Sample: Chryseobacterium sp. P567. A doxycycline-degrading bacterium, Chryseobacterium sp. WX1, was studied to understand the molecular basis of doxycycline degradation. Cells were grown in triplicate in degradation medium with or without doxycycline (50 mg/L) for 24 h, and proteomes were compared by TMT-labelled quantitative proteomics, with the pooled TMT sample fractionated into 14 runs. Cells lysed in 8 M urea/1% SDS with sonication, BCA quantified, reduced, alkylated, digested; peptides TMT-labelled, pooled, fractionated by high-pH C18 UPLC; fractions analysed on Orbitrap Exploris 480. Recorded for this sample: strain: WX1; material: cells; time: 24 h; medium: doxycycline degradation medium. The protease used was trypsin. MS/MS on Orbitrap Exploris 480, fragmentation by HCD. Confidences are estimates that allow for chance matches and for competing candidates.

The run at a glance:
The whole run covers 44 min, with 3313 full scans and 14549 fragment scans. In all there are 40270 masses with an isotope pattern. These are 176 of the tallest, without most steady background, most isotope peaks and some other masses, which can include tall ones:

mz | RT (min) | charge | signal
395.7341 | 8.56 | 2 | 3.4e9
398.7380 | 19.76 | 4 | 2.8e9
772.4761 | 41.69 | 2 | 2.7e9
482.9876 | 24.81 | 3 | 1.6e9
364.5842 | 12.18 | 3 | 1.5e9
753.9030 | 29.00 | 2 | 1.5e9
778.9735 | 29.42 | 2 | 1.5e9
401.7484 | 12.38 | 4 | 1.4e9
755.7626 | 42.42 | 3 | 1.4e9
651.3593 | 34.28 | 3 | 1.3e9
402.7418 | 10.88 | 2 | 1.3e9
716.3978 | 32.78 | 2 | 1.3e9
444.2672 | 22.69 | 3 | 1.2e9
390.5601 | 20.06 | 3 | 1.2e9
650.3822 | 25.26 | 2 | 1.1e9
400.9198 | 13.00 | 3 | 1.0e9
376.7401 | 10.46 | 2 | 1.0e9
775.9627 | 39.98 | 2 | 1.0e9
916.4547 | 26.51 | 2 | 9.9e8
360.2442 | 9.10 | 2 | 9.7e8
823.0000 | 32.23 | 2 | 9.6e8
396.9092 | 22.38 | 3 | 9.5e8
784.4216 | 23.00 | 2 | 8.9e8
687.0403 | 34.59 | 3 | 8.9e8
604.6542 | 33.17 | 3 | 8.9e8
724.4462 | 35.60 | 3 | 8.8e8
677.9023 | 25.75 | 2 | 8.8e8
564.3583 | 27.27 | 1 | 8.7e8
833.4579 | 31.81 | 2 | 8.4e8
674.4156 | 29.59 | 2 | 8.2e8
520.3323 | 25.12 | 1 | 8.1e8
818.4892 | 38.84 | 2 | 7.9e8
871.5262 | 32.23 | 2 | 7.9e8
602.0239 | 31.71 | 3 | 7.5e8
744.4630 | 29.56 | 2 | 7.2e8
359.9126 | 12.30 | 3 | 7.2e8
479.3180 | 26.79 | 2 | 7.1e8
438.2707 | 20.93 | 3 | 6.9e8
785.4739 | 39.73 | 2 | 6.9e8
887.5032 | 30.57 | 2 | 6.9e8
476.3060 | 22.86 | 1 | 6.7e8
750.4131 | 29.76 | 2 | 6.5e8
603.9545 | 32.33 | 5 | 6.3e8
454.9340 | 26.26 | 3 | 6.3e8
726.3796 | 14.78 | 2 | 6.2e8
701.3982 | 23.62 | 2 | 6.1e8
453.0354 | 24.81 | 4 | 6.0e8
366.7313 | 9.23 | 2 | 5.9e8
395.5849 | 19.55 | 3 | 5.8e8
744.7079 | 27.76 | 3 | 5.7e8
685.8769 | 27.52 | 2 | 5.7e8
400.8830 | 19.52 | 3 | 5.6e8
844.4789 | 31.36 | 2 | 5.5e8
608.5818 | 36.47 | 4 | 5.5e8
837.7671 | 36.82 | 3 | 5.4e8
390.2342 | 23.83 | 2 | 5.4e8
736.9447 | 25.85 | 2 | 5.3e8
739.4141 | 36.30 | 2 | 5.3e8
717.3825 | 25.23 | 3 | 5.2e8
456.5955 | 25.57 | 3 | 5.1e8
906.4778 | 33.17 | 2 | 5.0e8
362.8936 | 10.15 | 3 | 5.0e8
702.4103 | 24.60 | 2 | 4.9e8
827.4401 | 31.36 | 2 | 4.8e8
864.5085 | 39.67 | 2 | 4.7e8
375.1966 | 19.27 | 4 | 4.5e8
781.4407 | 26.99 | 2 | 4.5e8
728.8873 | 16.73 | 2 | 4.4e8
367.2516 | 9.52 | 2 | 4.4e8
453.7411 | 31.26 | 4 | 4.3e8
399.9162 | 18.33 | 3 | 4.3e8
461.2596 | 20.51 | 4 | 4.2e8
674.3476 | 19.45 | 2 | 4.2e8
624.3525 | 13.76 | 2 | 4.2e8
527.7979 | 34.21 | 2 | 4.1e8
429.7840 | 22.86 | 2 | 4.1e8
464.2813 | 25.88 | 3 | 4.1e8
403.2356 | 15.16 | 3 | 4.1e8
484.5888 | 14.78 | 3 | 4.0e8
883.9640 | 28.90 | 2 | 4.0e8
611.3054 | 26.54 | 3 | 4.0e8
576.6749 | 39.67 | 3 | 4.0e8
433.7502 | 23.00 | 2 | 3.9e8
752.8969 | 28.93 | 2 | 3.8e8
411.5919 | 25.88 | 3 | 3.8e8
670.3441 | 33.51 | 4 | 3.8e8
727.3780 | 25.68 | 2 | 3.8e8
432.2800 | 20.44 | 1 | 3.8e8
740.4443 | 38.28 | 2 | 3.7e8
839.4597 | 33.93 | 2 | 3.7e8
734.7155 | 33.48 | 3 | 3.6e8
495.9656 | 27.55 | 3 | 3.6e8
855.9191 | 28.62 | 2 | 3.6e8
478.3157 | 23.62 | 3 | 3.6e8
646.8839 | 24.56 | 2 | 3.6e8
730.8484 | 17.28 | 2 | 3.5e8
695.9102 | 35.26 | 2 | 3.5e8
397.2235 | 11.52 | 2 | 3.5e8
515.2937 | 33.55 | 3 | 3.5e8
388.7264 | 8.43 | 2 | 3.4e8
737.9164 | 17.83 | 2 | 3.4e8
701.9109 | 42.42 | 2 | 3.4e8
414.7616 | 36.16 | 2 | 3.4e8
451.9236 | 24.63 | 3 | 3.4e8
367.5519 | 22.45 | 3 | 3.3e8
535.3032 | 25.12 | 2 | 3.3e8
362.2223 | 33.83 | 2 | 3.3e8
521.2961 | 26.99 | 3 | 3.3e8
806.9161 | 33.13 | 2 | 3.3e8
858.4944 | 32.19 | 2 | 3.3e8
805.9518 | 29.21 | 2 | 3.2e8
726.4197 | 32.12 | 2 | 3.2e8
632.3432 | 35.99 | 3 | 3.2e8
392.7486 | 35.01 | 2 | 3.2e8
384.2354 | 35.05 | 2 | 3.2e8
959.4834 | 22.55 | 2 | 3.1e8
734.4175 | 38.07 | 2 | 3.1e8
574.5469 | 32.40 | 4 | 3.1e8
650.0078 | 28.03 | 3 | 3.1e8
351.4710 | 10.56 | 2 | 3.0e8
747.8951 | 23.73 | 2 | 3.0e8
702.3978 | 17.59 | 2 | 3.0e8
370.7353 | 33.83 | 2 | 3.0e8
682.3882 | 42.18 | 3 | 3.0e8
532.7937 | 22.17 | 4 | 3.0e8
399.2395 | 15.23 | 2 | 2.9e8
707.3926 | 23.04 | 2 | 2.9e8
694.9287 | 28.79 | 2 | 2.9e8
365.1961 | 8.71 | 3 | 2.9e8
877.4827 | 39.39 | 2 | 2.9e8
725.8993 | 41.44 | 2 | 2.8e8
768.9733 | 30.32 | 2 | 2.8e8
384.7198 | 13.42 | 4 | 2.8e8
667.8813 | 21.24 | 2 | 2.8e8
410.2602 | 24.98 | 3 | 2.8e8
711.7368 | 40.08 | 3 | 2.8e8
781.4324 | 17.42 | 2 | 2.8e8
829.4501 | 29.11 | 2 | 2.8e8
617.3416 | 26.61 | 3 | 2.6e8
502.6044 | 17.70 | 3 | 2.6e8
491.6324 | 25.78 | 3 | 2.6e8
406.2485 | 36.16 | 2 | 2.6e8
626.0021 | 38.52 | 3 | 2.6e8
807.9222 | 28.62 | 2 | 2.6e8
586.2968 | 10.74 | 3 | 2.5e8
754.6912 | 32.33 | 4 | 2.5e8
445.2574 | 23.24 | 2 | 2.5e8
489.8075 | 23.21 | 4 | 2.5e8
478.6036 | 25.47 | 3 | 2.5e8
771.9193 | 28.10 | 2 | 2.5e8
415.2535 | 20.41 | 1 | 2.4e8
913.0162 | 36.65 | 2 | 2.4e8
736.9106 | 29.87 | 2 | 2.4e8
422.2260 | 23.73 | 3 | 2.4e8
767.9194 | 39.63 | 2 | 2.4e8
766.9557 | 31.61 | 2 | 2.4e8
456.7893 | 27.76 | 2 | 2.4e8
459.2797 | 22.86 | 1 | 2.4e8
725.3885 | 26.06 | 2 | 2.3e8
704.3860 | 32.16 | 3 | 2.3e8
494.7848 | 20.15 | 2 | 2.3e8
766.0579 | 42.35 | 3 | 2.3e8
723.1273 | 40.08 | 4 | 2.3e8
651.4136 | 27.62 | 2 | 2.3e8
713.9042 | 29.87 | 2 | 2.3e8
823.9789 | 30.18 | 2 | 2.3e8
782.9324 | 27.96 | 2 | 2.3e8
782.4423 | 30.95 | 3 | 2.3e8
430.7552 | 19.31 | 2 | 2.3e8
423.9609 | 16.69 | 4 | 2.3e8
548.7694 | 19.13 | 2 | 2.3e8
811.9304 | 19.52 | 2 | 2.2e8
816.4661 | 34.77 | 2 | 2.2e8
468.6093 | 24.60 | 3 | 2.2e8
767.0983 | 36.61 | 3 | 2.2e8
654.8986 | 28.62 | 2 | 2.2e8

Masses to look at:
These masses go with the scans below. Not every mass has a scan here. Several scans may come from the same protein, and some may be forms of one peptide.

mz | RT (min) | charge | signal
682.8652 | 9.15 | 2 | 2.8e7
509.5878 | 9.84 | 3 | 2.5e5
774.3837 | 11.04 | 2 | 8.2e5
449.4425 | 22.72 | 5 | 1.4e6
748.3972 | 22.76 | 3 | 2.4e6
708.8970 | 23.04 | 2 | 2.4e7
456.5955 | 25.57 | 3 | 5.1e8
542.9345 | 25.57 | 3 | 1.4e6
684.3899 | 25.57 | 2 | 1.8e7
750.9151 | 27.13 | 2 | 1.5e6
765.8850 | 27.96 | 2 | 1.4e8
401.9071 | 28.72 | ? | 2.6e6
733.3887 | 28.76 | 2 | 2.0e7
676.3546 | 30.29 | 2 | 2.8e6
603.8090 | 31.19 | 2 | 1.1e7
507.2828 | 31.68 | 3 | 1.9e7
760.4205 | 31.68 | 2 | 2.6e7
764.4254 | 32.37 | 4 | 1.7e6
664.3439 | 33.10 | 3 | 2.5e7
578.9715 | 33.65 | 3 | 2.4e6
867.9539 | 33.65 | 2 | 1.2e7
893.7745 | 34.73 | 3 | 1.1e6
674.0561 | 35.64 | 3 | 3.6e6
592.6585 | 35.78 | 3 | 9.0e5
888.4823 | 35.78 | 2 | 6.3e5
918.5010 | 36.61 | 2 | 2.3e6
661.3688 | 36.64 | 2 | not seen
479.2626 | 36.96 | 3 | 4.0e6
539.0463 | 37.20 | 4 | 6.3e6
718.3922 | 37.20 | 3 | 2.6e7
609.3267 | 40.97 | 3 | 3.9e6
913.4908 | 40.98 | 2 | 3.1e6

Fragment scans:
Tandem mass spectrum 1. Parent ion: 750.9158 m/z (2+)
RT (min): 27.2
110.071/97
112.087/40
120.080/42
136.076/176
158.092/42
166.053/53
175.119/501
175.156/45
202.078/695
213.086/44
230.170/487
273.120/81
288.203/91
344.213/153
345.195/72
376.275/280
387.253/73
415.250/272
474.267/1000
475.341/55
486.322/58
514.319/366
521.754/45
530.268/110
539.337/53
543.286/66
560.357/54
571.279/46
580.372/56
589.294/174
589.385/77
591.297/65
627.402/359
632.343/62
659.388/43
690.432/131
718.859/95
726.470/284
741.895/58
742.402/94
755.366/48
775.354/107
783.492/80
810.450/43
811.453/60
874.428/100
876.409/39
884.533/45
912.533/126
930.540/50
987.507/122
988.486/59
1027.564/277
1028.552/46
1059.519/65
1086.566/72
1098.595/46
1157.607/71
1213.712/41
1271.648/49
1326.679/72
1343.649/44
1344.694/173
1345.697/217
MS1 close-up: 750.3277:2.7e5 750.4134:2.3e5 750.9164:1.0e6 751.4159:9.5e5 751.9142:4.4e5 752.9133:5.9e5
Marked peaks: 175.119: y1 +R, 474.267: y4 +ALD, 589.294: y5 +N(deam), 775.354: y7 +GE, 874.428: y8 +V, 987.507: y9 +L, 1157.607: y11 +AV, 344.213: b1 +(tmt)-N, 415.250: b2 +A, 514.319: b3 +V, 627.402: b4 +L, 726.470: b5 +V, 783.492: b6 +G, 912.533: b7 +E, 1027.564: b8 +N(deam), 1098.595: b9 +A, 158.092: y1-NH3, 273.120: y2-NH3, 571.279: y5-H2O, 387.253: a2, 486.322: a3, 742.402: precursor-NH3++, 112.087: imm. R-NH3, 230.170: intact tag
Best candidate: (tmt)-NAVLVGEN(deam)ALDR (firm)
Protein: 4-hydroxyproline epimerase (EG352_03670, A0AAD0YRH1, Chryseobacterium indologenes)

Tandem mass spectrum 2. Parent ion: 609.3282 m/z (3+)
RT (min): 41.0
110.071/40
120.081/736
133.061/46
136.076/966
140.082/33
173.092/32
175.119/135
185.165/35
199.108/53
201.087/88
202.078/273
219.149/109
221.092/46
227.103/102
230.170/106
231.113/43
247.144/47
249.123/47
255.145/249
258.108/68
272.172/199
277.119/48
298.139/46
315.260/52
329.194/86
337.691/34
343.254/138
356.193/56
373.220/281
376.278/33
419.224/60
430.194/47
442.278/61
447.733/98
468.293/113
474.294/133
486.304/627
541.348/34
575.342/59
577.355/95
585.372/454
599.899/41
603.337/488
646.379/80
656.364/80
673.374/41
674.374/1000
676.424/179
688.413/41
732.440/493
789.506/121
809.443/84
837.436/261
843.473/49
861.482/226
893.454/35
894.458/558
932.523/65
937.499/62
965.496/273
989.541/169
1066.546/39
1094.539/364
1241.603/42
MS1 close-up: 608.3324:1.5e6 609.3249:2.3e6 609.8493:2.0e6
Marked peaks: 175.119: y1 +R, 272.172: y2 +P, 373.220: y3 +T, 486.304: y4 +L, 585.372: y5 +V, 732.440: y6 +F, 861.482: y7 +E, 932.523: y8 +A, 989.541: y9 +G, 343.254: b1 +(tmt)-I, 474.294: b2 +M, 603.337: b3 +E, 674.374: b4 +A, 837.436: b5 +Y, 894.458: b6 +G, 965.496: b7 +A, 1094.539: b8 +E, 1241.603: b9 +F, 255.145: y2-NH3, 356.193: y3-NH3, 468.293: y4-H2O, 843.473: y7-H2O, 656.364: b4-H2O, 315.260: a1, 575.342: a3, 646.379: a4, 809.443: a5, 937.499: a7, 1066.546: a8, 173.092: internal EA-CO, 199.108: internal TP, 201.087: internal EA, 219.149: internal FV-CO, 221.092: internal YG, 247.144: internal FV, 249.123: internal EF-CO, 258.108: internal GAE, 277.119: internal EF, 120.081: imm. F, 136.076: imm. Y, 230.170: intact tag
Best candidate: (tmt)-IMEAYGAEFVLTPR (firm)
Protein: Cysteine synthase (cysK, A0A411DL67, Chryseobacterium indologenes)

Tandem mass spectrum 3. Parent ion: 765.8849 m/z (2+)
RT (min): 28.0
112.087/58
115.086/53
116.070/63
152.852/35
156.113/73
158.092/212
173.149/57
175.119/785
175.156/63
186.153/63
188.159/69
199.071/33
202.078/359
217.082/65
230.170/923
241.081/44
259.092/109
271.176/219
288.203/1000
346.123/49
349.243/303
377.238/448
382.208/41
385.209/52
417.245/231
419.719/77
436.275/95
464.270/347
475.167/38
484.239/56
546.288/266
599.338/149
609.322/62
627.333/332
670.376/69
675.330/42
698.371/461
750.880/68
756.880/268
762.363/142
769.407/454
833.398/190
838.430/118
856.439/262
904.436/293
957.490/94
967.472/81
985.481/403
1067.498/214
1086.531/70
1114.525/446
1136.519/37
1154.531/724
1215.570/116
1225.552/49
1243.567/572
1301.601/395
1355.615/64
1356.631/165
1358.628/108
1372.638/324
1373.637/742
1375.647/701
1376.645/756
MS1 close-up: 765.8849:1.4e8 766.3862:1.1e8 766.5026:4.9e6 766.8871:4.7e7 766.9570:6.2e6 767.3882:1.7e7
Marked peaks: 175.119: y1 +R, 288.203: y2 +L, 417.245: y3 +E, 546.288: y4 +E, 675.330: y5 +E, 762.363: y6 +S, 833.398: y7 +A, 904.436: y8 +A, 1067.498: y9 +Y, 1154.531: y10 +S, 377.238: b1 +(tmt)-F, 464.270: b2 +S, 627.333: b3 +Y, 698.371: b4 +A, 769.407: b5 +A, 856.439: b6 +S, 985.481: b7 +E, 1114.525: b8 +E, 1243.567: b9 +E, 158.092: y1-NH3, 271.176: y2-NH3, 1136.519: y10-H2O, 609.322: b3-H2O, 838.430: b6-H2O, 967.472: b7-H2O, 1225.552: b9-H2O, 349.243: a1, 436.275: a2, 599.338: a3, 670.376: a4, 957.490: a7, 1086.531: a8, 1215.570: a9, 756.880: precursor-H2O++, 199.071: internal SE-H2O, 217.082: internal SE, 241.081: internal EE-H2O, 259.092: internal EE, 346.123: internal SEE, 475.167: internal SEEE, 112.087: imm. R-NH3, 230.170: intact tag
Best candidate: (tmt)-FSYAASEEELR (firm)
Protein: a variant or close relative of Aminotransferase (EU348_21320, A0A411DT94, Chryseobacterium indologenes)

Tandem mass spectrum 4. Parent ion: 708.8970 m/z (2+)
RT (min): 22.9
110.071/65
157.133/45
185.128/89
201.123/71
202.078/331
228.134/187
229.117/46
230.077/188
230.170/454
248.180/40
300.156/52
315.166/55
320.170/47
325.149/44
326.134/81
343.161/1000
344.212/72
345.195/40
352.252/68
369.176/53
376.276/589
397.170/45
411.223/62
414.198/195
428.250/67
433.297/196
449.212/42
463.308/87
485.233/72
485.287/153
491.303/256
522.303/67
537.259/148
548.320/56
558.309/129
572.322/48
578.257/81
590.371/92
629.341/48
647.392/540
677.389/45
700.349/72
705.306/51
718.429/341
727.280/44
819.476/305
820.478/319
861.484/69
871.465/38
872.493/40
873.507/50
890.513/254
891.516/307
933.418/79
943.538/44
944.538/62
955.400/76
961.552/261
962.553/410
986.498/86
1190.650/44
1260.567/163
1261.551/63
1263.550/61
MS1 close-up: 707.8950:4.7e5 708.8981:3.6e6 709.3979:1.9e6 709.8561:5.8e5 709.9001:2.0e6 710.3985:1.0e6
Marked peaks: 376.276: y1 +K(tmt), 491.303: y2 +D, 590.371: y3 +V, 647.392: y4 +G, 718.429: y5 +A, 819.476: y6 +T, 890.513: y7 +A, 961.552: y8 +A, 228.134: b2 +IN, 343.161: b3 +D, 943.538: y8-H2O, 325.149: b3-H2O, 326.134: b3-NH3, 315.166: a3, 157.133: internal IA-CO, 185.128: internal IA, 201.123: internal DI-CO, 229.117: internal DI, 230.077: internal ND, 300.156: internal DIA, 414.198: internal NDIA, 230.170: intact tag, 820.478: y6 M+1
Best candidate: INDIAATAGVDK(tmt) (firm)
Protein: TetR/AcrR family transcriptional regulator (EU348_01020, A0A411DHK0, Chryseobacterium indologenes)

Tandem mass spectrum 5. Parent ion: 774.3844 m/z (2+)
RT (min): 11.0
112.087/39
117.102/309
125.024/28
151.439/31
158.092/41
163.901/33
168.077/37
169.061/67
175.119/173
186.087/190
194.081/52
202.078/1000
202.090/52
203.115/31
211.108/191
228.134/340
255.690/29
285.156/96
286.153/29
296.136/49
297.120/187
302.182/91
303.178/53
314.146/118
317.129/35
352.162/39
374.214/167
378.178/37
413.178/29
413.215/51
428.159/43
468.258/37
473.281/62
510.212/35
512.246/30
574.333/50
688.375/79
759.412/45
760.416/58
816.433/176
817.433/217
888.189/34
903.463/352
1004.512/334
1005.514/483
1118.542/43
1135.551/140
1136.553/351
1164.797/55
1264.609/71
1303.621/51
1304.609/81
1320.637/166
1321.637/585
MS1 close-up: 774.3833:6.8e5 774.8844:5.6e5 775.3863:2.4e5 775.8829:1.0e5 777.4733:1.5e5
Marked peaks: 175.119: y1 +R, 303.178: y2 +Q, 374.214: y3 +A, 473.281: y4 +V, 574.333: y5 +T, 688.375: y6 +N, 759.412: y7 +A, 816.433: y8 +G, 903.463: y9 +S, 1004.512: y10 +T, 1135.551: y11 +M, 1320.637: y13 +GQ, 228.134: b2 +VQ, 285.156: b3 +G, 413.215: b4 +Q, 158.092: y1-NH3, 286.153: y2-NH3, 211.108: b2-NH3, 314.146: internal QGQ, 317.129: internal GQM, 112.087: imm. R-NH3
Best candidate: VQGQMTSGANTVAQR (firm)
Protein: Aminotransferase (EU348_21320, A0A411DT94, Chryseobacterium indologenes)

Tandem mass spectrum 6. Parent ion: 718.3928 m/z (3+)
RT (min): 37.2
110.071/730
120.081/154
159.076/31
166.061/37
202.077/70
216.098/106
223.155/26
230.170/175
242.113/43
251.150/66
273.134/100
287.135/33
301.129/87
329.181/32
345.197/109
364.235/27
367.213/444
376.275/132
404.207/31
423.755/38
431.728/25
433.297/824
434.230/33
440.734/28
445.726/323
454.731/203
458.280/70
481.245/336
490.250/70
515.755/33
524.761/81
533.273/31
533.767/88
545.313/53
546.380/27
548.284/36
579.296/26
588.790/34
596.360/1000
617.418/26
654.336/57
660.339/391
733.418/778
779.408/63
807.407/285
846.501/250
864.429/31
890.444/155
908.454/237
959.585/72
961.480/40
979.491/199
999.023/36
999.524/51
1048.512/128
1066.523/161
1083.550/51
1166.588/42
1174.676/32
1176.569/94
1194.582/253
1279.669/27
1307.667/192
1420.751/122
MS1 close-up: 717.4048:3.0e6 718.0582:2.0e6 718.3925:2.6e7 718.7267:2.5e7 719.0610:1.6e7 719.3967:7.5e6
Marked peaks: 376.275: y1 +K(tmt), 433.297: y2 +G, 596.360: y3 +Y, 733.418: y4 +H, 367.213: y4++, 846.501: y5 +I, 423.755: y5++, 959.585: y6 +L, 1174.676: y8 +SQ, 345.197: b1 +(tmt)-D, 458.280: b2 +I, 545.313: b3 +S, 660.339: b4 +D, 807.407: b5 +F, 908.454: b6 +T, 979.491: b7 +A, 1066.523: b8 +S, 1194.582: b9 +Q, 1307.667: b10 +L, 1420.751: b11 +I, 779.408: b12++ +H, 890.444: b6-H2O, 961.480: b7-H2O, 1048.512: b8-H2O, 1176.569: b9-H2O, 1166.588: a9, 1279.669: a10, 159.076: internal AS, 216.098: internal SQ, 223.155: internal IH-CO, 251.150: internal IH, 273.134: internal HY-CO, 287.135: internal ASQ, 301.129: internal HY, 329.181: internal SQL, 364.235: internal LIH, 110.071: imm. H, 120.081: imm. F, 230.170: intact tag
Best candidate: (tmt)-DISDFTASQLIHYGK(tmt) (firm)
Protein: 4-hydroxyproline epimerase (EG352_03670, A0AAD0YRH1, Chryseobacterium indologenes)

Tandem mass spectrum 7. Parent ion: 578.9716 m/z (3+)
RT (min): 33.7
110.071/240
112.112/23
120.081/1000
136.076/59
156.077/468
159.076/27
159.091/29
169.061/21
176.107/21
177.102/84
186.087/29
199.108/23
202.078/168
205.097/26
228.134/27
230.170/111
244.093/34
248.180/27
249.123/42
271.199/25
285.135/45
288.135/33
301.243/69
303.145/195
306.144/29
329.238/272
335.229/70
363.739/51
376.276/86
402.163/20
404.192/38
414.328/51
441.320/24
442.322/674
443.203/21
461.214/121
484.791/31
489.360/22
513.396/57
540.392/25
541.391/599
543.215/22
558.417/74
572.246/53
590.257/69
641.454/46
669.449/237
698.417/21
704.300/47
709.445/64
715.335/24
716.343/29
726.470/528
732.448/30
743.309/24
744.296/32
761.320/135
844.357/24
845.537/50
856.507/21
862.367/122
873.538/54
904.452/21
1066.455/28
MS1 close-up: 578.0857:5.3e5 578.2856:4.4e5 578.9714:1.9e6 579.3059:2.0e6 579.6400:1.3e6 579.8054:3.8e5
Marked peaks: 156.077: y1 +H, 303.145: y2 +F, 404.192: y3 +T, 461.214: y4 +G, 590.257: y5 +E, 704.300: y6 +N, 761.320: y7 +G, 862.367: y8 +T, 1066.455: y10 +GF, 329.238: b1 +(tmt)-V, 442.322: b2 +I, 541.391: b3 +V, 669.449: b4 +Q, 726.470: b5 +G, 873.538: b6 +F, 285.135: y2-H2O, 443.203: y4-H2O, 572.246: y5-H2O, 743.309: y7-H2O, 744.296: y7-NH3, 844.357: y8-H2O, 709.445: b5-NH3, 856.507: b6-NH3, 301.243: a1, 414.328: a2, 513.396: a3, 641.454: a4, 159.076: internal TG, 177.102: internal GF-CO, 186.087: internal QG, 205.097: internal GF, 228.134: internal VQ, 244.093: internal NE, 249.123: internal FT, 288.135: internal GFT-H2O, 306.144: internal GFT, 402.163: internal TGNE, 110.071: imm. H, 120.081: imm. F, 230.170: intact tag
Best candidate: (tmt)-VIVQGFTGNEGTFH (firm)
Protein: Succinate--CoA ligase [ADP-forming] subunit alpha (sucD, A0A1Z3W3T2, Chryseobacterium indologenes)

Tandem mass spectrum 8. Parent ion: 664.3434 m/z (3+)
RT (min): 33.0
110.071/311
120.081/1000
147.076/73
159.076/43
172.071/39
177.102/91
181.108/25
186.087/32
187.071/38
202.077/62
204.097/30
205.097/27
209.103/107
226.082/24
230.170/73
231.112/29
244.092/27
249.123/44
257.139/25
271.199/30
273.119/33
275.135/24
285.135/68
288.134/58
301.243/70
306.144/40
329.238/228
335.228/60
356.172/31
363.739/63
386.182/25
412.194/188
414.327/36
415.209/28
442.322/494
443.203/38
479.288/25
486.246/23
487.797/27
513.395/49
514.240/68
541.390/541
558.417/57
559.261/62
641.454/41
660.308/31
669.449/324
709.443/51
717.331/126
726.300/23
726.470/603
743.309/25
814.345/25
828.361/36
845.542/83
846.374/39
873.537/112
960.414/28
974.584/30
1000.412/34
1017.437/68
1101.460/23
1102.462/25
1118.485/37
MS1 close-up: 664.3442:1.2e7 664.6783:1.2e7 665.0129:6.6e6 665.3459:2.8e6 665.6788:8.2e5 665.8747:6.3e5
Relative to scan 7, this peptide measures about 256.12 Da heavier. The peaks in common include scan 7's b1, b2, b3, b4, b5 and b6. Moved by the same mass: scan 7's y1 to 412.194 (y4 here), y2 to 559.261 (y5 here), y3 to 660.308 (y6 here), y4 to 717.331 (y7 here), y5 to 846.374 (y8 here).
Marked peaks: 147.076: y1 +Q, 204.097: y2 +G, 275.135: y3 +A, 412.194: y4 +H, 559.261: y5 +F, 660.308: y6 +T, 717.331: y7 +G, 846.374: y8 +E, 960.414: y9 +N, 1017.437: y10 +G, 1118.485: y11 +T, 329.238: b1 +(tmt)-V, 442.322: b2 +I, 541.390: b3 +V, 669.449: b4 +Q, 726.470: b5 +G, 873.537: b6 +F, 974.584: b7 +T, 186.087: y2-H2O, 187.071: y2-NH3, 828.361: y8-H2O, 1000.412: y10-NH3, 1101.460: y11-NH3, 709.443: b5-NH3, 301.243: a1, 414.327: a2, 513.395: a3, 641.454: a4, 845.542: a6, 159.076: internal TG, 172.071: internal GN, 177.102: internal GF-CO, 181.108: internal HA-CO, 205.097: internal GF, 209.103: internal HA, 226.082: internal NE-H2O, 231.112: internal FT-H2O, 244.092: internal NE, 249.123: internal FT, 257.139: internal FH-CO, 273.119: internal TGN, 285.135: internal FH, 288.134: internal GFT-H2O, 306.144: internal GFT, 356.172: internal FHA, 386.182: internal TFH, 443.203: internal GTFH, 110.071: imm. H, 120.081: imm. F, 230.170: intact tag, 1102.462: y11-NH3 M+1
Best candidate: (tmt)-VIVQGFTGNEGTFHAGQ (firm)
Protein: Succinate--CoA ligase [ADP-forming] subunit alpha (sucD, A0A1Z3W3T2, Chryseobacterium indologenes)

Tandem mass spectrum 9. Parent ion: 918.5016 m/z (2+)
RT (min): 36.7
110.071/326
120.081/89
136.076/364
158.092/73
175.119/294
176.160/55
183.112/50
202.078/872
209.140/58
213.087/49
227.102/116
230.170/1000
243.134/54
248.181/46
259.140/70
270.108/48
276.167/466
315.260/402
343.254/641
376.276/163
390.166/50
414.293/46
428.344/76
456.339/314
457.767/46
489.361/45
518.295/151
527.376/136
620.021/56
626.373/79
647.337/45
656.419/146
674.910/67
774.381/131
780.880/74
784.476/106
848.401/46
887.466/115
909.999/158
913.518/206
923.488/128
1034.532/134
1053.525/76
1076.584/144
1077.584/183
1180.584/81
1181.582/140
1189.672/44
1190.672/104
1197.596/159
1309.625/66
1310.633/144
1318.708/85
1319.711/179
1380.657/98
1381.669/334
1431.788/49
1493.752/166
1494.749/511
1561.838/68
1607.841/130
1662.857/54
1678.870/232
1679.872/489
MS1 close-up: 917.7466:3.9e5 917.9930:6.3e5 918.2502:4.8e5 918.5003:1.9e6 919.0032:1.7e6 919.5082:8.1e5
Marked peaks: no assignments
Best candidate: unknown

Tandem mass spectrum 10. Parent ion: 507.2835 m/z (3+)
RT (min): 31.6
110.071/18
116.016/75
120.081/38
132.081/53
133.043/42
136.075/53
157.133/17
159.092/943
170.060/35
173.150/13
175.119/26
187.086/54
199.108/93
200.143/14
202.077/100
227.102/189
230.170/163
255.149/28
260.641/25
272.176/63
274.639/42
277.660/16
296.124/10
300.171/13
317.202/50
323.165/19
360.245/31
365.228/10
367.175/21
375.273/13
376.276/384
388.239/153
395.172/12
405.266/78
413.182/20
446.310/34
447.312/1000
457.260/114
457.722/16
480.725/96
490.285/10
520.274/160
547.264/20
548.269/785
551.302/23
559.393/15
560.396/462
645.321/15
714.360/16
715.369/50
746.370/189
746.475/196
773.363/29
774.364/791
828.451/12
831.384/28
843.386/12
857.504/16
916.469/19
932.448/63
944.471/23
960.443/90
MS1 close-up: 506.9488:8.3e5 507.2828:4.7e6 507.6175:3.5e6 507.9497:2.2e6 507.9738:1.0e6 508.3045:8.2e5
Marked peaks: 376.276: y1 +K(tmt), 447.312: y2 +A, 560.396: y3 +L, 746.475: y4 +W, 317.202: b1 +(tmt)-S, 388.239: b2 +A, 548.269: b3 +C(cam), 645.321: b4 +P, 774.364: b5 +E, 960.443: b6 +W, 365.228: y4-NH3++, 857.504: y5-H2O, 360.245: a2, 520.274: a3, 746.370: a5, 932.448: a6, 199.108: internal PE-CO, 227.102: internal PE, 272.176: internal WL-CO, 300.171: internal WL, 395.172: internal PEW-H2O, 413.182: internal PEW, 133.043: imm. C(cam), 159.092: imm. W, 230.170: intact tag
Best candidate: (tmt)-SAC(cam)PEWLAK(tmt) (firm)
Protein: Aminotransferase (EU348_21320, A0A411DT94, Chryseobacterium indologenes)

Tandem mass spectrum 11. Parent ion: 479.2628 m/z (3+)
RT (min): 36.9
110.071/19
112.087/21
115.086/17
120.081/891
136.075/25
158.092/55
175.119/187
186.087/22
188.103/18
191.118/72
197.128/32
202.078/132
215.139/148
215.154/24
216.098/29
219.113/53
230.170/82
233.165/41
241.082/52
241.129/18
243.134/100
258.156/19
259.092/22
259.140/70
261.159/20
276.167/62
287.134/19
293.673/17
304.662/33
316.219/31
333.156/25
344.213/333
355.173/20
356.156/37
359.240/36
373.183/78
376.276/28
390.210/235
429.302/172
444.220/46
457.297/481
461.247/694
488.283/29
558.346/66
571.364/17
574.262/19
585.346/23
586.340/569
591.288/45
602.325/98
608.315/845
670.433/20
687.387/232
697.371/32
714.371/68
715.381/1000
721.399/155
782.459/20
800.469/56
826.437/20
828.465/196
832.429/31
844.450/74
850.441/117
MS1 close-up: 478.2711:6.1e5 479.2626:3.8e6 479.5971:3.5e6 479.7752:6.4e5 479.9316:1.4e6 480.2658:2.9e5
Marked peaks: 175.119: y1 +R, 276.167: y2 +T, 390.210: y3 +N, 461.247: y4 +A, 608.315: y5 +F, 304.662: y5++, 721.399: y6 +L, 850.441: y7 +E, 344.213: b1 +(tmt)-N, 457.297: b2 +I, 586.340: b3 +E, 715.381: b4 +E, 828.465: b5 +L, 158.092: y1-NH3, 258.156: y2-H2O, 259.140: y2-NH3, 373.183: y3-NH3, 444.220: y4-NH3, 591.288: y5-NH3, 832.429: y7-H2O, 697.371: b4-H2O, 316.219: a1, 429.302: a2, 558.346: a3, 687.387: a4, 800.469: a5, 186.087: internal AN, 188.103: internal NT-CO, 191.118: internal FA-CO, 215.139: internal IE-CO, 216.098: internal NT, 219.113: internal FA, 233.165: internal LF-CO, 241.082: internal EE-H2O, 243.134: internal IE, 259.092: internal EE, 261.159: internal LF, 287.134: internal ANT, 333.156: internal FAN, 112.087: imm. R-NH3, 120.081: imm. F, 230.170: intact tag
Best candidate: (tmt)-NIEELFANTR (firm)
Protein: Cysteine--tRNA ligase (cysS, A0A411DND7, Chryseobacterium indologenes)

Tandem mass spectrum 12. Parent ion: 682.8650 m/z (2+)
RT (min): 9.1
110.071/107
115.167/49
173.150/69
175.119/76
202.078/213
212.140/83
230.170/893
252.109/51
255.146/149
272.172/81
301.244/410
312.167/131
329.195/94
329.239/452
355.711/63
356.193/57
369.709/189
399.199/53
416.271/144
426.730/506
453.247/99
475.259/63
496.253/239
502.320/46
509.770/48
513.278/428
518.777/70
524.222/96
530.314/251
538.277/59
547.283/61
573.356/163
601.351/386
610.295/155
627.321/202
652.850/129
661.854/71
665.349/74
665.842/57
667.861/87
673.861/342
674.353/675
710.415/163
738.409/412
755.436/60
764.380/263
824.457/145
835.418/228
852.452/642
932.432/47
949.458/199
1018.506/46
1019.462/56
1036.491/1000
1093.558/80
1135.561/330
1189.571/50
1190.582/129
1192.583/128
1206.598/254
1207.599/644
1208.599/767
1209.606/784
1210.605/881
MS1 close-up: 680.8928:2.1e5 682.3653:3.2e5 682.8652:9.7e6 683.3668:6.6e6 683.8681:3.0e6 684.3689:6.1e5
Marked peaks: 175.119: y1 +R, 272.172: y2 +P, 329.195: y3 +G, 513.278: y5 +PS, 627.321: y6 +N, 764.380: y7 +H, 835.418: y8 +A, 949.458: y9 +N, 1036.491: y10 +S, 329.239: b1 +(tmt)-V, 416.271: b2 +S, 530.314: b3 +N, 601.351: b4 +A, 738.409: b5 +H, 369.709: b5++, 852.452: b6 +N, 426.730: b6++, 475.259: b7++ +P, 518.777: b8++ +S, 1093.558: b9 +G, 547.283: b9++, 255.146: y2-NH3, 312.167: y3-NH3, 399.199: y4-NH3, 496.253: y5-NH3, 610.295: y6-NH3, 932.432: y9-NH3, 1019.462: y10-NH3, 509.770: b8-H2O++, 538.277: b9-H2O++, 301.244: a1, 502.320: a3, 573.356: a4, 710.415: a5, 824.457: a6, 673.861: precursor-H2O++, 674.353: precursor-NH3++, 252.109: internal HN, 110.071: imm. H, 230.170: intact tag
Best candidate: (tmt)-VSNAHNPSGPR (firm)
Protein: PorT family protein (EU348_04925, A0A411DJL2, Chryseobacterium indologenes)

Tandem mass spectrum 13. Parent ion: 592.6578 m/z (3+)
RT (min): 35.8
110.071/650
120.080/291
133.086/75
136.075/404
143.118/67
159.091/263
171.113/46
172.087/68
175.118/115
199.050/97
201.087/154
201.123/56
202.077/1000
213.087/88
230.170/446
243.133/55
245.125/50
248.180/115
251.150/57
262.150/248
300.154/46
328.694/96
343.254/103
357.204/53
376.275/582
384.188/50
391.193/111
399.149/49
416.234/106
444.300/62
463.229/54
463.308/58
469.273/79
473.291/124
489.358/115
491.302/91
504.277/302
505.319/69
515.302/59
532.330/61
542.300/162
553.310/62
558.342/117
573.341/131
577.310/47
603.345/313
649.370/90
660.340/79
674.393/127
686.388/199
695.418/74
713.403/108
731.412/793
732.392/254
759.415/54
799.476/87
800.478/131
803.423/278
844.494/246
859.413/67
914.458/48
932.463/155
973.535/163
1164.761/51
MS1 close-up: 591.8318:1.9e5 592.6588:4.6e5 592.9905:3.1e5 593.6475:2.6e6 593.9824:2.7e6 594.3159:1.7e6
Marked peaks: 175.118: y1 +R, 262.150: y2 +S, 391.193: y3 +E, 504.277: y4 +L, 603.345: y5 +V, 732.392: y6 +E, 803.423: y7 +A, 932.463: y8 +E, 343.254: b1 +(tmt)-I, 444.300: b2 +T, 573.341: b3 +E, 674.393: b4 +T, 731.412: b5 +G, 844.494: b6 +L, 973.535: b7 +E, 245.125: y2-NH3, 914.458: y8-H2O, 713.403: b5-H2O, 300.154: internal GLE, 230.170: intact tag
Best candidate: (tmt)-ITETGLEAEVLESR (firm)
Protein: ABC transporter ATP-binding protein (EU348_15370, A0A411DQ50, Chryseobacterium indologenes)

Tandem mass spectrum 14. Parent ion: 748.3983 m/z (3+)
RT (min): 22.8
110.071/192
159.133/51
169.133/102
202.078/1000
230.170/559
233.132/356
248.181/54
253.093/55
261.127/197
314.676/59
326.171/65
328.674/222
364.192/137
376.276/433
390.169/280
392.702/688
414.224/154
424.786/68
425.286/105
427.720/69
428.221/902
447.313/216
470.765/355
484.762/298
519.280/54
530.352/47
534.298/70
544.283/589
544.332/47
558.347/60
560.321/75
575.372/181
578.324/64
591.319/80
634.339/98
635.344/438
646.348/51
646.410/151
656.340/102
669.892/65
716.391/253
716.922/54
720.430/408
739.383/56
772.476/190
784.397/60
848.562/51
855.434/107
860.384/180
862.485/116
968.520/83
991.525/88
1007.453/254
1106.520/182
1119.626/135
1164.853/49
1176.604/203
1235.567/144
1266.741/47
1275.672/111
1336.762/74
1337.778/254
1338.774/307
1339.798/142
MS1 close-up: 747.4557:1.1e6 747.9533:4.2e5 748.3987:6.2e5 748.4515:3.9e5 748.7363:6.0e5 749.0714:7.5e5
Marked peaks: 376.276: y1 +K(tmt), 447.313: y2 +A, 575.372: y3 +Q, 646.410: y4 +A, 862.485: y6 +DT, 991.525: y7 +E, 1176.604: y10 +GGA, 1275.672: y11 +V, 519.280: b3 +(tmt)-TMG, 656.340: b4 +H, 328.674: b4++, 364.192: b5++ +A, 784.397: b6 +G, 392.702: b6++, 855.434: b7 +A, 428.221: b7++, 968.520: b8 +I, 484.762: b8++, 534.298: b9++ +V, 591.319: b11++ +GG, 558.347: y3-NH3, 110.071: imm. H, 230.170: intact tag
Best candidate: (tmt)-TMGHAGAIVGGAEDTAQAK(tmt) (firm)
Protein: Succinate--CoA ligase [ADP-forming] subunit alpha (sucD, A0A1Z3W3T2, Chryseobacterium indologenes)

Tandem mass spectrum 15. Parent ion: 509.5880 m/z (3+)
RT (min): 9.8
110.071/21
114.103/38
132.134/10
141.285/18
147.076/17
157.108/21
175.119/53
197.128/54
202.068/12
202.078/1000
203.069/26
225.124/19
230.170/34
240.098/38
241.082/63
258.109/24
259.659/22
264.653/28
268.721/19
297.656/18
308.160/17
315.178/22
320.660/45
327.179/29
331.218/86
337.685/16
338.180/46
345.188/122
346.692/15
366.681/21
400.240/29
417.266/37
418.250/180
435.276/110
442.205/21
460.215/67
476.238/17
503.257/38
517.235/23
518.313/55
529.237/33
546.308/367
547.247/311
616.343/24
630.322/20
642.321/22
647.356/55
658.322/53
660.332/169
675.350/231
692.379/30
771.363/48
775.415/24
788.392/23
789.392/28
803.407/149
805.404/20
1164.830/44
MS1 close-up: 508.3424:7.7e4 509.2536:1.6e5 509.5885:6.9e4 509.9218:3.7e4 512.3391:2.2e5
Marked peaks: no assignments
Best candidate: no peptide assigned

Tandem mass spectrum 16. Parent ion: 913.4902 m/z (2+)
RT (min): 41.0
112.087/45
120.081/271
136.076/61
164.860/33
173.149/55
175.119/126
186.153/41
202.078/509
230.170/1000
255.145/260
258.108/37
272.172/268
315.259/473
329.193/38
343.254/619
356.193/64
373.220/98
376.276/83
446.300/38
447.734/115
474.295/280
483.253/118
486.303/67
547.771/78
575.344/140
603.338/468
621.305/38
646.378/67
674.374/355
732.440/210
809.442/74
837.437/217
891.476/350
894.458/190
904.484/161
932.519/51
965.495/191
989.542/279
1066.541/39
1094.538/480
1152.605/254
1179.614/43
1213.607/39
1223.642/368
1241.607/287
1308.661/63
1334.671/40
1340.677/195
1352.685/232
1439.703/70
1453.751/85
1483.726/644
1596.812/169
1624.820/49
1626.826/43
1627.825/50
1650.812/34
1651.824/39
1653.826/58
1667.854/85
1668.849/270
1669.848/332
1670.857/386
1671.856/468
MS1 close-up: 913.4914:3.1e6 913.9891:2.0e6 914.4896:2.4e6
The same neutral mass as scan 2, in a different charge state and at about the same time. The peaks in common include scan 2's b9, y1, y2, y3, y4, y6, y8 and y9.
Marked peaks: 175.119: y1 +R, 272.172: y2 +P, 373.220: y3 +T, 486.303: y4 +L, 732.440: y6 +FV, 932.519: y8 +AE, 989.542: y9 +G, 1152.605: y10 +Y, 1223.642: y11 +A, 1352.685: y12 +E, 1483.726: y13 +M, 343.254: b1 +(tmt)-I, 474.295: b2 +M, 603.338: b3 +E, 674.374: b4 +A, 837.437: b5 +Y, 894.458: b6 +G, 965.495: b7 +A, 1094.538: b8 +E, 1241.607: b9 +F, 1340.677: b10 +V, 1453.751: b11 +L, 255.145: y2-NH3, 356.193: y3-NH3, 1334.671: y12-H2O, 315.259: a1, 446.300: a2, 575.344: a3, 646.378: a4, 809.442: a5, 1066.541: a8, 1213.607: a9, 904.484: precursor-H2O++, 258.108: internal GAE, 112.087: imm. R-NH3, 120.081: imm. F, 136.076: imm. Y, 230.170: intact tag
Best candidate: (tmt)-IMEAYGAEFVLTPR (firm)
Protein: Cysteine synthase (cysK, A0A411DL67, Chryseobacterium indologenes)

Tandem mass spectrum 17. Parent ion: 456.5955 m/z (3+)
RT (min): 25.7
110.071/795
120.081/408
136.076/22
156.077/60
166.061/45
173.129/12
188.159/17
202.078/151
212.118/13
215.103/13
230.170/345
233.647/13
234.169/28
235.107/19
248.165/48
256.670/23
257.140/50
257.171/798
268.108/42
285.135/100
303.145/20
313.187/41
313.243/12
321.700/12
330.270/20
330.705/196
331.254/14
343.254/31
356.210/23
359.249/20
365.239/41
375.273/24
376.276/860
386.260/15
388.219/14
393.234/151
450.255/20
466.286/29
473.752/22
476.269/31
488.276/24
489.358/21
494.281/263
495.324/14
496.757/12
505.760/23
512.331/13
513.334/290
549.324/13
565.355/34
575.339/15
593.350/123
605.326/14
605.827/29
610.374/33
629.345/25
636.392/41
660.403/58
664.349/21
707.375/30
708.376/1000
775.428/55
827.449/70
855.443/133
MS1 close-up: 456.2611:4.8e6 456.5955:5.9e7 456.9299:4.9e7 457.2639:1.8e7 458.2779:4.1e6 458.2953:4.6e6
Marked peaks: 376.276: y1 +K(tmt), 513.334: y2 +H, 257.171: y2++, 660.403: y3 +F, 330.705: y3++, 775.428: y4 +D, 388.219: y4++, 488.276: y6++ +TV, 393.234: b1 +(tmt)-Y, 494.281: b2 +T, 593.350: b3 +V, 708.376: b4 +D, 855.443: b5 +F, 496.757: b6++ +H, 359.249: y1-NH3, 495.324: y2-H2O, 476.269: b2-H2O, 575.339: b3-H2O, 365.239: a1, 466.286: a2, 565.355: a3, 827.449: a5, 215.103: internal VD, 257.140: internal FH-CO, 285.135: internal FH, 110.071: imm. H, 120.081: imm. F, 136.076: imm. Y, 230.170: intact tag
Best candidate: (tmt)-YTVDFHK(tmt) (firm)
Protein: Cysteine--tRNA ligase (cysS, A0A411DND7, Chryseobacterium indologenes)

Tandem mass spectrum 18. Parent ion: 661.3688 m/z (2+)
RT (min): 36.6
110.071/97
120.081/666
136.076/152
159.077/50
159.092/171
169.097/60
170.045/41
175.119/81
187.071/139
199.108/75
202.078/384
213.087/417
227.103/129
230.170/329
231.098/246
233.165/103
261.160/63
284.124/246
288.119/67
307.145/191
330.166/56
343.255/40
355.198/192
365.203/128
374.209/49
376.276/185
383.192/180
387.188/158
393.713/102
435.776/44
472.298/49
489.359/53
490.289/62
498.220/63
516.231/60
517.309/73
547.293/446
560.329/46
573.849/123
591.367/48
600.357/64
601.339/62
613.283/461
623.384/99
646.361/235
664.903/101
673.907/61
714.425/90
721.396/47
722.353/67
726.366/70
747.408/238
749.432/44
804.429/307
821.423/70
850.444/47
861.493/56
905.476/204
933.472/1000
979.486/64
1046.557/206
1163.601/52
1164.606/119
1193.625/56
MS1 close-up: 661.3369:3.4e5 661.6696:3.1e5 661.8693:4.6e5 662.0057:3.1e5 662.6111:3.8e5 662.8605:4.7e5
Relative to scan 11, the neutral mass is about 114.04 Da lighter. The peaks in common include scan 11's y1, y6 and y7. Shifted by that mass: scan 11's b2 to 343.255 (b1 here), b3 to 472.298 (b2 here), b4 to 601.339 (b3 here), b5 to 714.425 (b4 here).
Marked peaks: 175.119: y1 +R, 721.396: y6, 850.444: y7 +E, 979.486: y8 +E, 343.255: b1 +(tmt)-I, 472.298: b2 +E, 601.339: b3 +E, 714.425: b4 +L, 861.493: b5 +F, 120.081: imm. F, 230.170: intact tag
Best candidate: (tmt)-IEELFANTR (good)
Protein: Cysteine--tRNA ligase (cysS, A0A411DND7, Chryseobacterium indologenes)

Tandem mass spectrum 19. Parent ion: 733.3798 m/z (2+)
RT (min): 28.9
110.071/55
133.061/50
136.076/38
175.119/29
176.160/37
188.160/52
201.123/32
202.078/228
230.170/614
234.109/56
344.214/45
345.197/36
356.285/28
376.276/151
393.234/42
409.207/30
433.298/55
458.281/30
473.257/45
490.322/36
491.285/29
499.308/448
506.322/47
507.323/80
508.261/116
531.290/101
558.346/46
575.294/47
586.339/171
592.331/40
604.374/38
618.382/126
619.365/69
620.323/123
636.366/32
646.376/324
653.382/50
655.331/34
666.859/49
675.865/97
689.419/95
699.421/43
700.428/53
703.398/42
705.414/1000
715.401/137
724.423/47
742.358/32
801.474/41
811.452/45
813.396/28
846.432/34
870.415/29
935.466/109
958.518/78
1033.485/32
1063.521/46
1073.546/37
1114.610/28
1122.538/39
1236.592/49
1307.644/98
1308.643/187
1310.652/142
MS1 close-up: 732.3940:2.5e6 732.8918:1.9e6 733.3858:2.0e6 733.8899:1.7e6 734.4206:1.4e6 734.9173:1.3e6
Marked peaks: 531.290: y4, 846.432: y7 +LSD, 1122.538: y9 +FE, 344.214: b1 +(tmt)-N, 491.285: b2 +F, 620.323: b3 +E, 935.466: b6 +LSD, 1063.521: b7 +Q, 666.859: b9++ +IR, 715.401: b4-H2O, 592.331: a3, 230.170: intact tag
Best candidate: (tmt)-NFELSDQIRD (fair)
Protein: Cysteine--tRNA ligase (cysS, A0A411DND7, Chryseobacterium indologenes), if the peptide is right

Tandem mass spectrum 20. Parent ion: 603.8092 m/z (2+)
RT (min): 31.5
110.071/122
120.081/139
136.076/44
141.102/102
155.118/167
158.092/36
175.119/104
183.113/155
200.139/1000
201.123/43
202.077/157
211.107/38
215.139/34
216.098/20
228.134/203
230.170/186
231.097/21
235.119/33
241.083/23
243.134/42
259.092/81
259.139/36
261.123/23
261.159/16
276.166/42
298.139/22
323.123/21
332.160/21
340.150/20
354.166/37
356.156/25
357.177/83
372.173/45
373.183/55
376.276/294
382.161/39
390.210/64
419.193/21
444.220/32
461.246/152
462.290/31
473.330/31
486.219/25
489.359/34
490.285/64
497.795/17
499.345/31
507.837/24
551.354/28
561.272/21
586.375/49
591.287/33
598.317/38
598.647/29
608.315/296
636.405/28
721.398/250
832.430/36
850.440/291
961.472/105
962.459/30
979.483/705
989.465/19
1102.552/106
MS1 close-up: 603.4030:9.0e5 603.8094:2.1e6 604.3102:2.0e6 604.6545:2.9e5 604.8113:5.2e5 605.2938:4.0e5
Relative to scan 11, this peptide measures about 229.16 Da lighter. Recurring here: scan 11's y1, y2, y3, y4, y5, y6 and y7. Shifted by that mass: scan 11's b2 to 228.134, b3 to 357.177, b4 to 486.219.
Marked peaks: 175.119: y1 +R, 276.166: y2 +T, 390.210: y3 +N, 461.246: y4 +A, 608.315: y5 +F, 721.398: y6 +L, 850.440: y7 +E, 979.483: y8 +E, 228.134: b2 +NI, 357.177: b3 +E, 486.219: b4 +E, 158.092: y1-NH3, 259.139: y2-NH3, 373.183: y3-NH3, 444.220: y4-NH3, 591.287: y5-NH3, 832.430: y7-H2O, 961.472: y8-H2O, 962.459: y8-NH3, 211.107: b2-NH3, 340.150: b3-NH3, 200.139: a2, 215.139: internal IE-CO, 216.098: internal NT, 231.097: internal EE-CO, 241.083: internal EE-H2O, 243.134: internal IE, 259.092: internal EE, 261.159: internal LF, 354.166: internal IEE-H2O, 372.173: internal IEE, 120.081: imm. F
Best candidate: NIEELFANTR (firm)
Protein: Cysteine--tRNA ligase (cysS, A0A411DND7, Chryseobacterium indologenes)

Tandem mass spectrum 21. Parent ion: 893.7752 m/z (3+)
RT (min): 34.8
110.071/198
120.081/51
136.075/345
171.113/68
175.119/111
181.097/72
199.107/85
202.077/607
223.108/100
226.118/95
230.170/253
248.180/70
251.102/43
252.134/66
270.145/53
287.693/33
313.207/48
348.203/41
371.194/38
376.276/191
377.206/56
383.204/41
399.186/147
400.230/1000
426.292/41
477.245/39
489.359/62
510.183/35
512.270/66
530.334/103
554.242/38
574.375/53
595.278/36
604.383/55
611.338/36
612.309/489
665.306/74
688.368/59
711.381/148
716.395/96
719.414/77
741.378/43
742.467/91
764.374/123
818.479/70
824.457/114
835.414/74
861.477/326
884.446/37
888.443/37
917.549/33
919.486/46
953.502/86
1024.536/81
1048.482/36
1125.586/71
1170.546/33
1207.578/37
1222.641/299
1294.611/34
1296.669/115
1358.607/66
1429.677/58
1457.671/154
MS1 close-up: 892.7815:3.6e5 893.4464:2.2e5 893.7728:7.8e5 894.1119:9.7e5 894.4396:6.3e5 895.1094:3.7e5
Marked peaks: 175.119: y1 +R, 400.230: y3 +PQ, 612.309: y5 +PD, 711.381: y6 +V, 824.457: y7 +L, 953.502: y8 +E, 1024.536: y9 +A, 1125.586: y10 +T, 1222.641: y11 +P, 888.443: y16++, 251.102: b2 +YS, 510.183: b5 +GSD, 1170.546: b11, 1358.607: b13 +MG, 1457.671: b14 +V, 383.204: y3-NH3, 595.278: y5-NH3, 223.108: a2, 1429.677: a14, 171.113: internal PT-CO, 181.097: internal PT-H2O, 199.107: internal PT, 226.118: internal PQ, 252.134: internal PTA-H2O, 270.145: internal PTA, 348.203: internal PLH, 399.186: internal PTAE, 477.245: internal PLHE, 512.270: internal PTAEL, 611.338: internal PTAELV, 665.306: internal PLHEMG, 110.071: imm. H, 136.075: imm. Y
Best candidate: YSGSDIAPLHEMGVPTAELVPDPQR (firm)
Protein: Carboxypeptidase Q (EU348_21255, A0A411DT83, Chryseobacterium indologenes)

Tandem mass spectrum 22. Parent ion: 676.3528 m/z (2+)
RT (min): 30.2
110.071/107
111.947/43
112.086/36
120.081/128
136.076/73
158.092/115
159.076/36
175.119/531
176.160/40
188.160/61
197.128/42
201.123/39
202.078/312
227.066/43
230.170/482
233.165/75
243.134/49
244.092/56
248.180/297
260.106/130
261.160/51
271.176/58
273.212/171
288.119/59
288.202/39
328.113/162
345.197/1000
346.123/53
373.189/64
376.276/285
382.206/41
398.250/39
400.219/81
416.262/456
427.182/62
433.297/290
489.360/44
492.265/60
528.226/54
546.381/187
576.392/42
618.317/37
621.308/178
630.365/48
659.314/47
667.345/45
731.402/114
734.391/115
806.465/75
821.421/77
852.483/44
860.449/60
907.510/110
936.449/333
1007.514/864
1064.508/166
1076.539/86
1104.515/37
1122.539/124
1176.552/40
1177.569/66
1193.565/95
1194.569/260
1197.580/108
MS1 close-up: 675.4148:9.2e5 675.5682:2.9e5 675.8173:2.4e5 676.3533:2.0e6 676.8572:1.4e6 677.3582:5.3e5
Marked peaks: 175.119: y1 +R, 288.202: y2 +I, 416.262: y3 +Q, 618.317: y5 +SD, 731.402: y6 +L, 860.449: y7 +E, 1007.514: y8 +F, 345.197: b1 +(tmt)-N(deam), 492.265: b2 +F, 621.308: b3 +E, 734.391: b4 +L, 821.421: b5 +S, 936.449: b6 +D, 1064.508: b7 +Q, 158.092: y1-NH3, 271.176: y2-NH3, 398.250: y3-H2O, 667.345: precursor-H2O++, 201.123: internal LS, 243.134: internal EL, 244.092: internal DQ, 112.086: imm. R-NH3, 120.081: imm. F, 230.170: intact tag
Best candidate: (tmt)-N(deam)FELSDQIR (firm)
Protein: Cysteine--tRNA ligase (cysS, A0A411DND7, Chryseobacterium indologenes)

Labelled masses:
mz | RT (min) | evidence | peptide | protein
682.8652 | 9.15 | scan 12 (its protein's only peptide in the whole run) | (tmt)-VSNAHNPSGPR | PorT family protein (A0A411DJL2) (rests on one peptide)
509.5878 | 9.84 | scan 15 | unlabelled | -
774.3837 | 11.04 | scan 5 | VQGQMTSGANTVAQR | Aminotransferase (A0A411DT94)
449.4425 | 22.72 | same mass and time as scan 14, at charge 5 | (tmt)-TMGHAGAIVGGAEDTAQAK(tmt) | sucD
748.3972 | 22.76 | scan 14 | (tmt)-TMGHAGAIVGGAEDTAQAK(tmt) | sucD
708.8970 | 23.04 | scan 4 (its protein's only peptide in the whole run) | INDIAATAGVDK(tmt) | TetR/AcrR family transcriptional regulator (A0A411DHK0) (rests on one peptide)
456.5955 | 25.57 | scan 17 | (tmt)-YTVDFHK(tmt) | cysS
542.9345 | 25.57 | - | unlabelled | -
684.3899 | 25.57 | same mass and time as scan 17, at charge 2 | (tmt)-YTVDFHK(tmt) | cysS
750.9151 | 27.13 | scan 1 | (tmt)-NAVLVGEN(deam)ALDR | 4-hydroxyproline epimerase (A0AAD0YRH1)
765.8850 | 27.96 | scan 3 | (tmt)-FSYAASEEELR | a variant or close relative of Aminotransferase (A0A411DT94)
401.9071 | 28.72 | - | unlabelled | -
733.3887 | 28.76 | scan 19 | (tmt)-NFELSDQIRD (uncertain) | cysS, if the peptide is right
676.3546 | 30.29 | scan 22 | (tmt)-N(deam)FELSDQIR | cysS
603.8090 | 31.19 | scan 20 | NIEELFANTR | cysS
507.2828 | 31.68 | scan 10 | (tmt)-SAC(cam)PEWLAK(tmt) | Aminotransferase (A0A411DT94)
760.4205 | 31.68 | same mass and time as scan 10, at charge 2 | (tmt)-SAC(cam)PEWLAK(tmt) | Aminotransferase (A0A411DT94)
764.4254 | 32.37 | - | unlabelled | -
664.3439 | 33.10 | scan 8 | (tmt)-VIVQGFTGNEGTFHAGQ | sucD
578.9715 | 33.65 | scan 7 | (tmt)-VIVQGFTGNEGTFH | sucD
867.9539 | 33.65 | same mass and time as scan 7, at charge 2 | (tmt)-VIVQGFTGNEGTFH | sucD
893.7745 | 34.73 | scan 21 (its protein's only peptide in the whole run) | YSGSDIAPLHEMGVPTAELVPDPQR | Carboxypeptidase Q (A0A411DT83) (rests on one peptide)
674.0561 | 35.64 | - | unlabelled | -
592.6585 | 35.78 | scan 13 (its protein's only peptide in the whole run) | (tmt)-ITETGLEAEVLESR | ABC transporter ATP-binding protein (A0A411DQ50) (rests on one peptide)
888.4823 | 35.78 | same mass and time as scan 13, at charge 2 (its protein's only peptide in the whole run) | (tmt)-ITETGLEAEVLESR | ABC transporter ATP-binding protein (A0A411DQ50) (rests on one peptide)
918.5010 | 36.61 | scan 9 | unlabelled | -
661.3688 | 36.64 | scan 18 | (tmt)-IEELFANTR | cysS
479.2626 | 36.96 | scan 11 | (tmt)-NIEELFANTR | cysS
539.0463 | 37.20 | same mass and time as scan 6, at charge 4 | (tmt)-DISDFTASQLIHYGK(tmt) | 4-hydroxyproline epimerase (A0AAD0YRH1)
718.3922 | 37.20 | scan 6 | (tmt)-DISDFTASQLIHYGK(tmt) | 4-hydroxyproline epimerase (A0AAD0YRH1)
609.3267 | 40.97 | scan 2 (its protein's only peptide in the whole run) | (tmt)-IMEAYGAEFVLTPR | cysK (rests on one peptide)
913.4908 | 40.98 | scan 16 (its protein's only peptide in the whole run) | (tmt)-IMEAYGAEFVLTPR | cysK (rests on one peptide)

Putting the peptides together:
- Scans 1 and 6: 2 peptides of 4-hydroxyproline epimerase (EG352_03670, A0AAD0YRH1, Chryseobacterium indologenes). These scans cover residues 183-197 and 238-249 of its 332 residues.
- Scans 3, 5 and 10: 3 peptides of Aminotransferase (EU348_21320, A0A411DT94, Chryseobacterium indologenes) or of its close relatives.
- Scans 7, 8 and 14: 3 peptides of Succinate--CoA ligase [ADP-forming] subunit alpha (sucD, A0A1Z3W3T2, Chryseobacterium indologenes). These scans cover residues 11-27 and 245-263 of its 290 residues.
- Scans 11, 17, 18, 20 and 22: 4 peptides of Cysteine--tRNA ligase (cysS, A0A411DND7, Chryseobacterium indologenes). These scans cover residues 103-109, 173-182 and 458-466 of its 488 residues. Scan 19 may belong here too.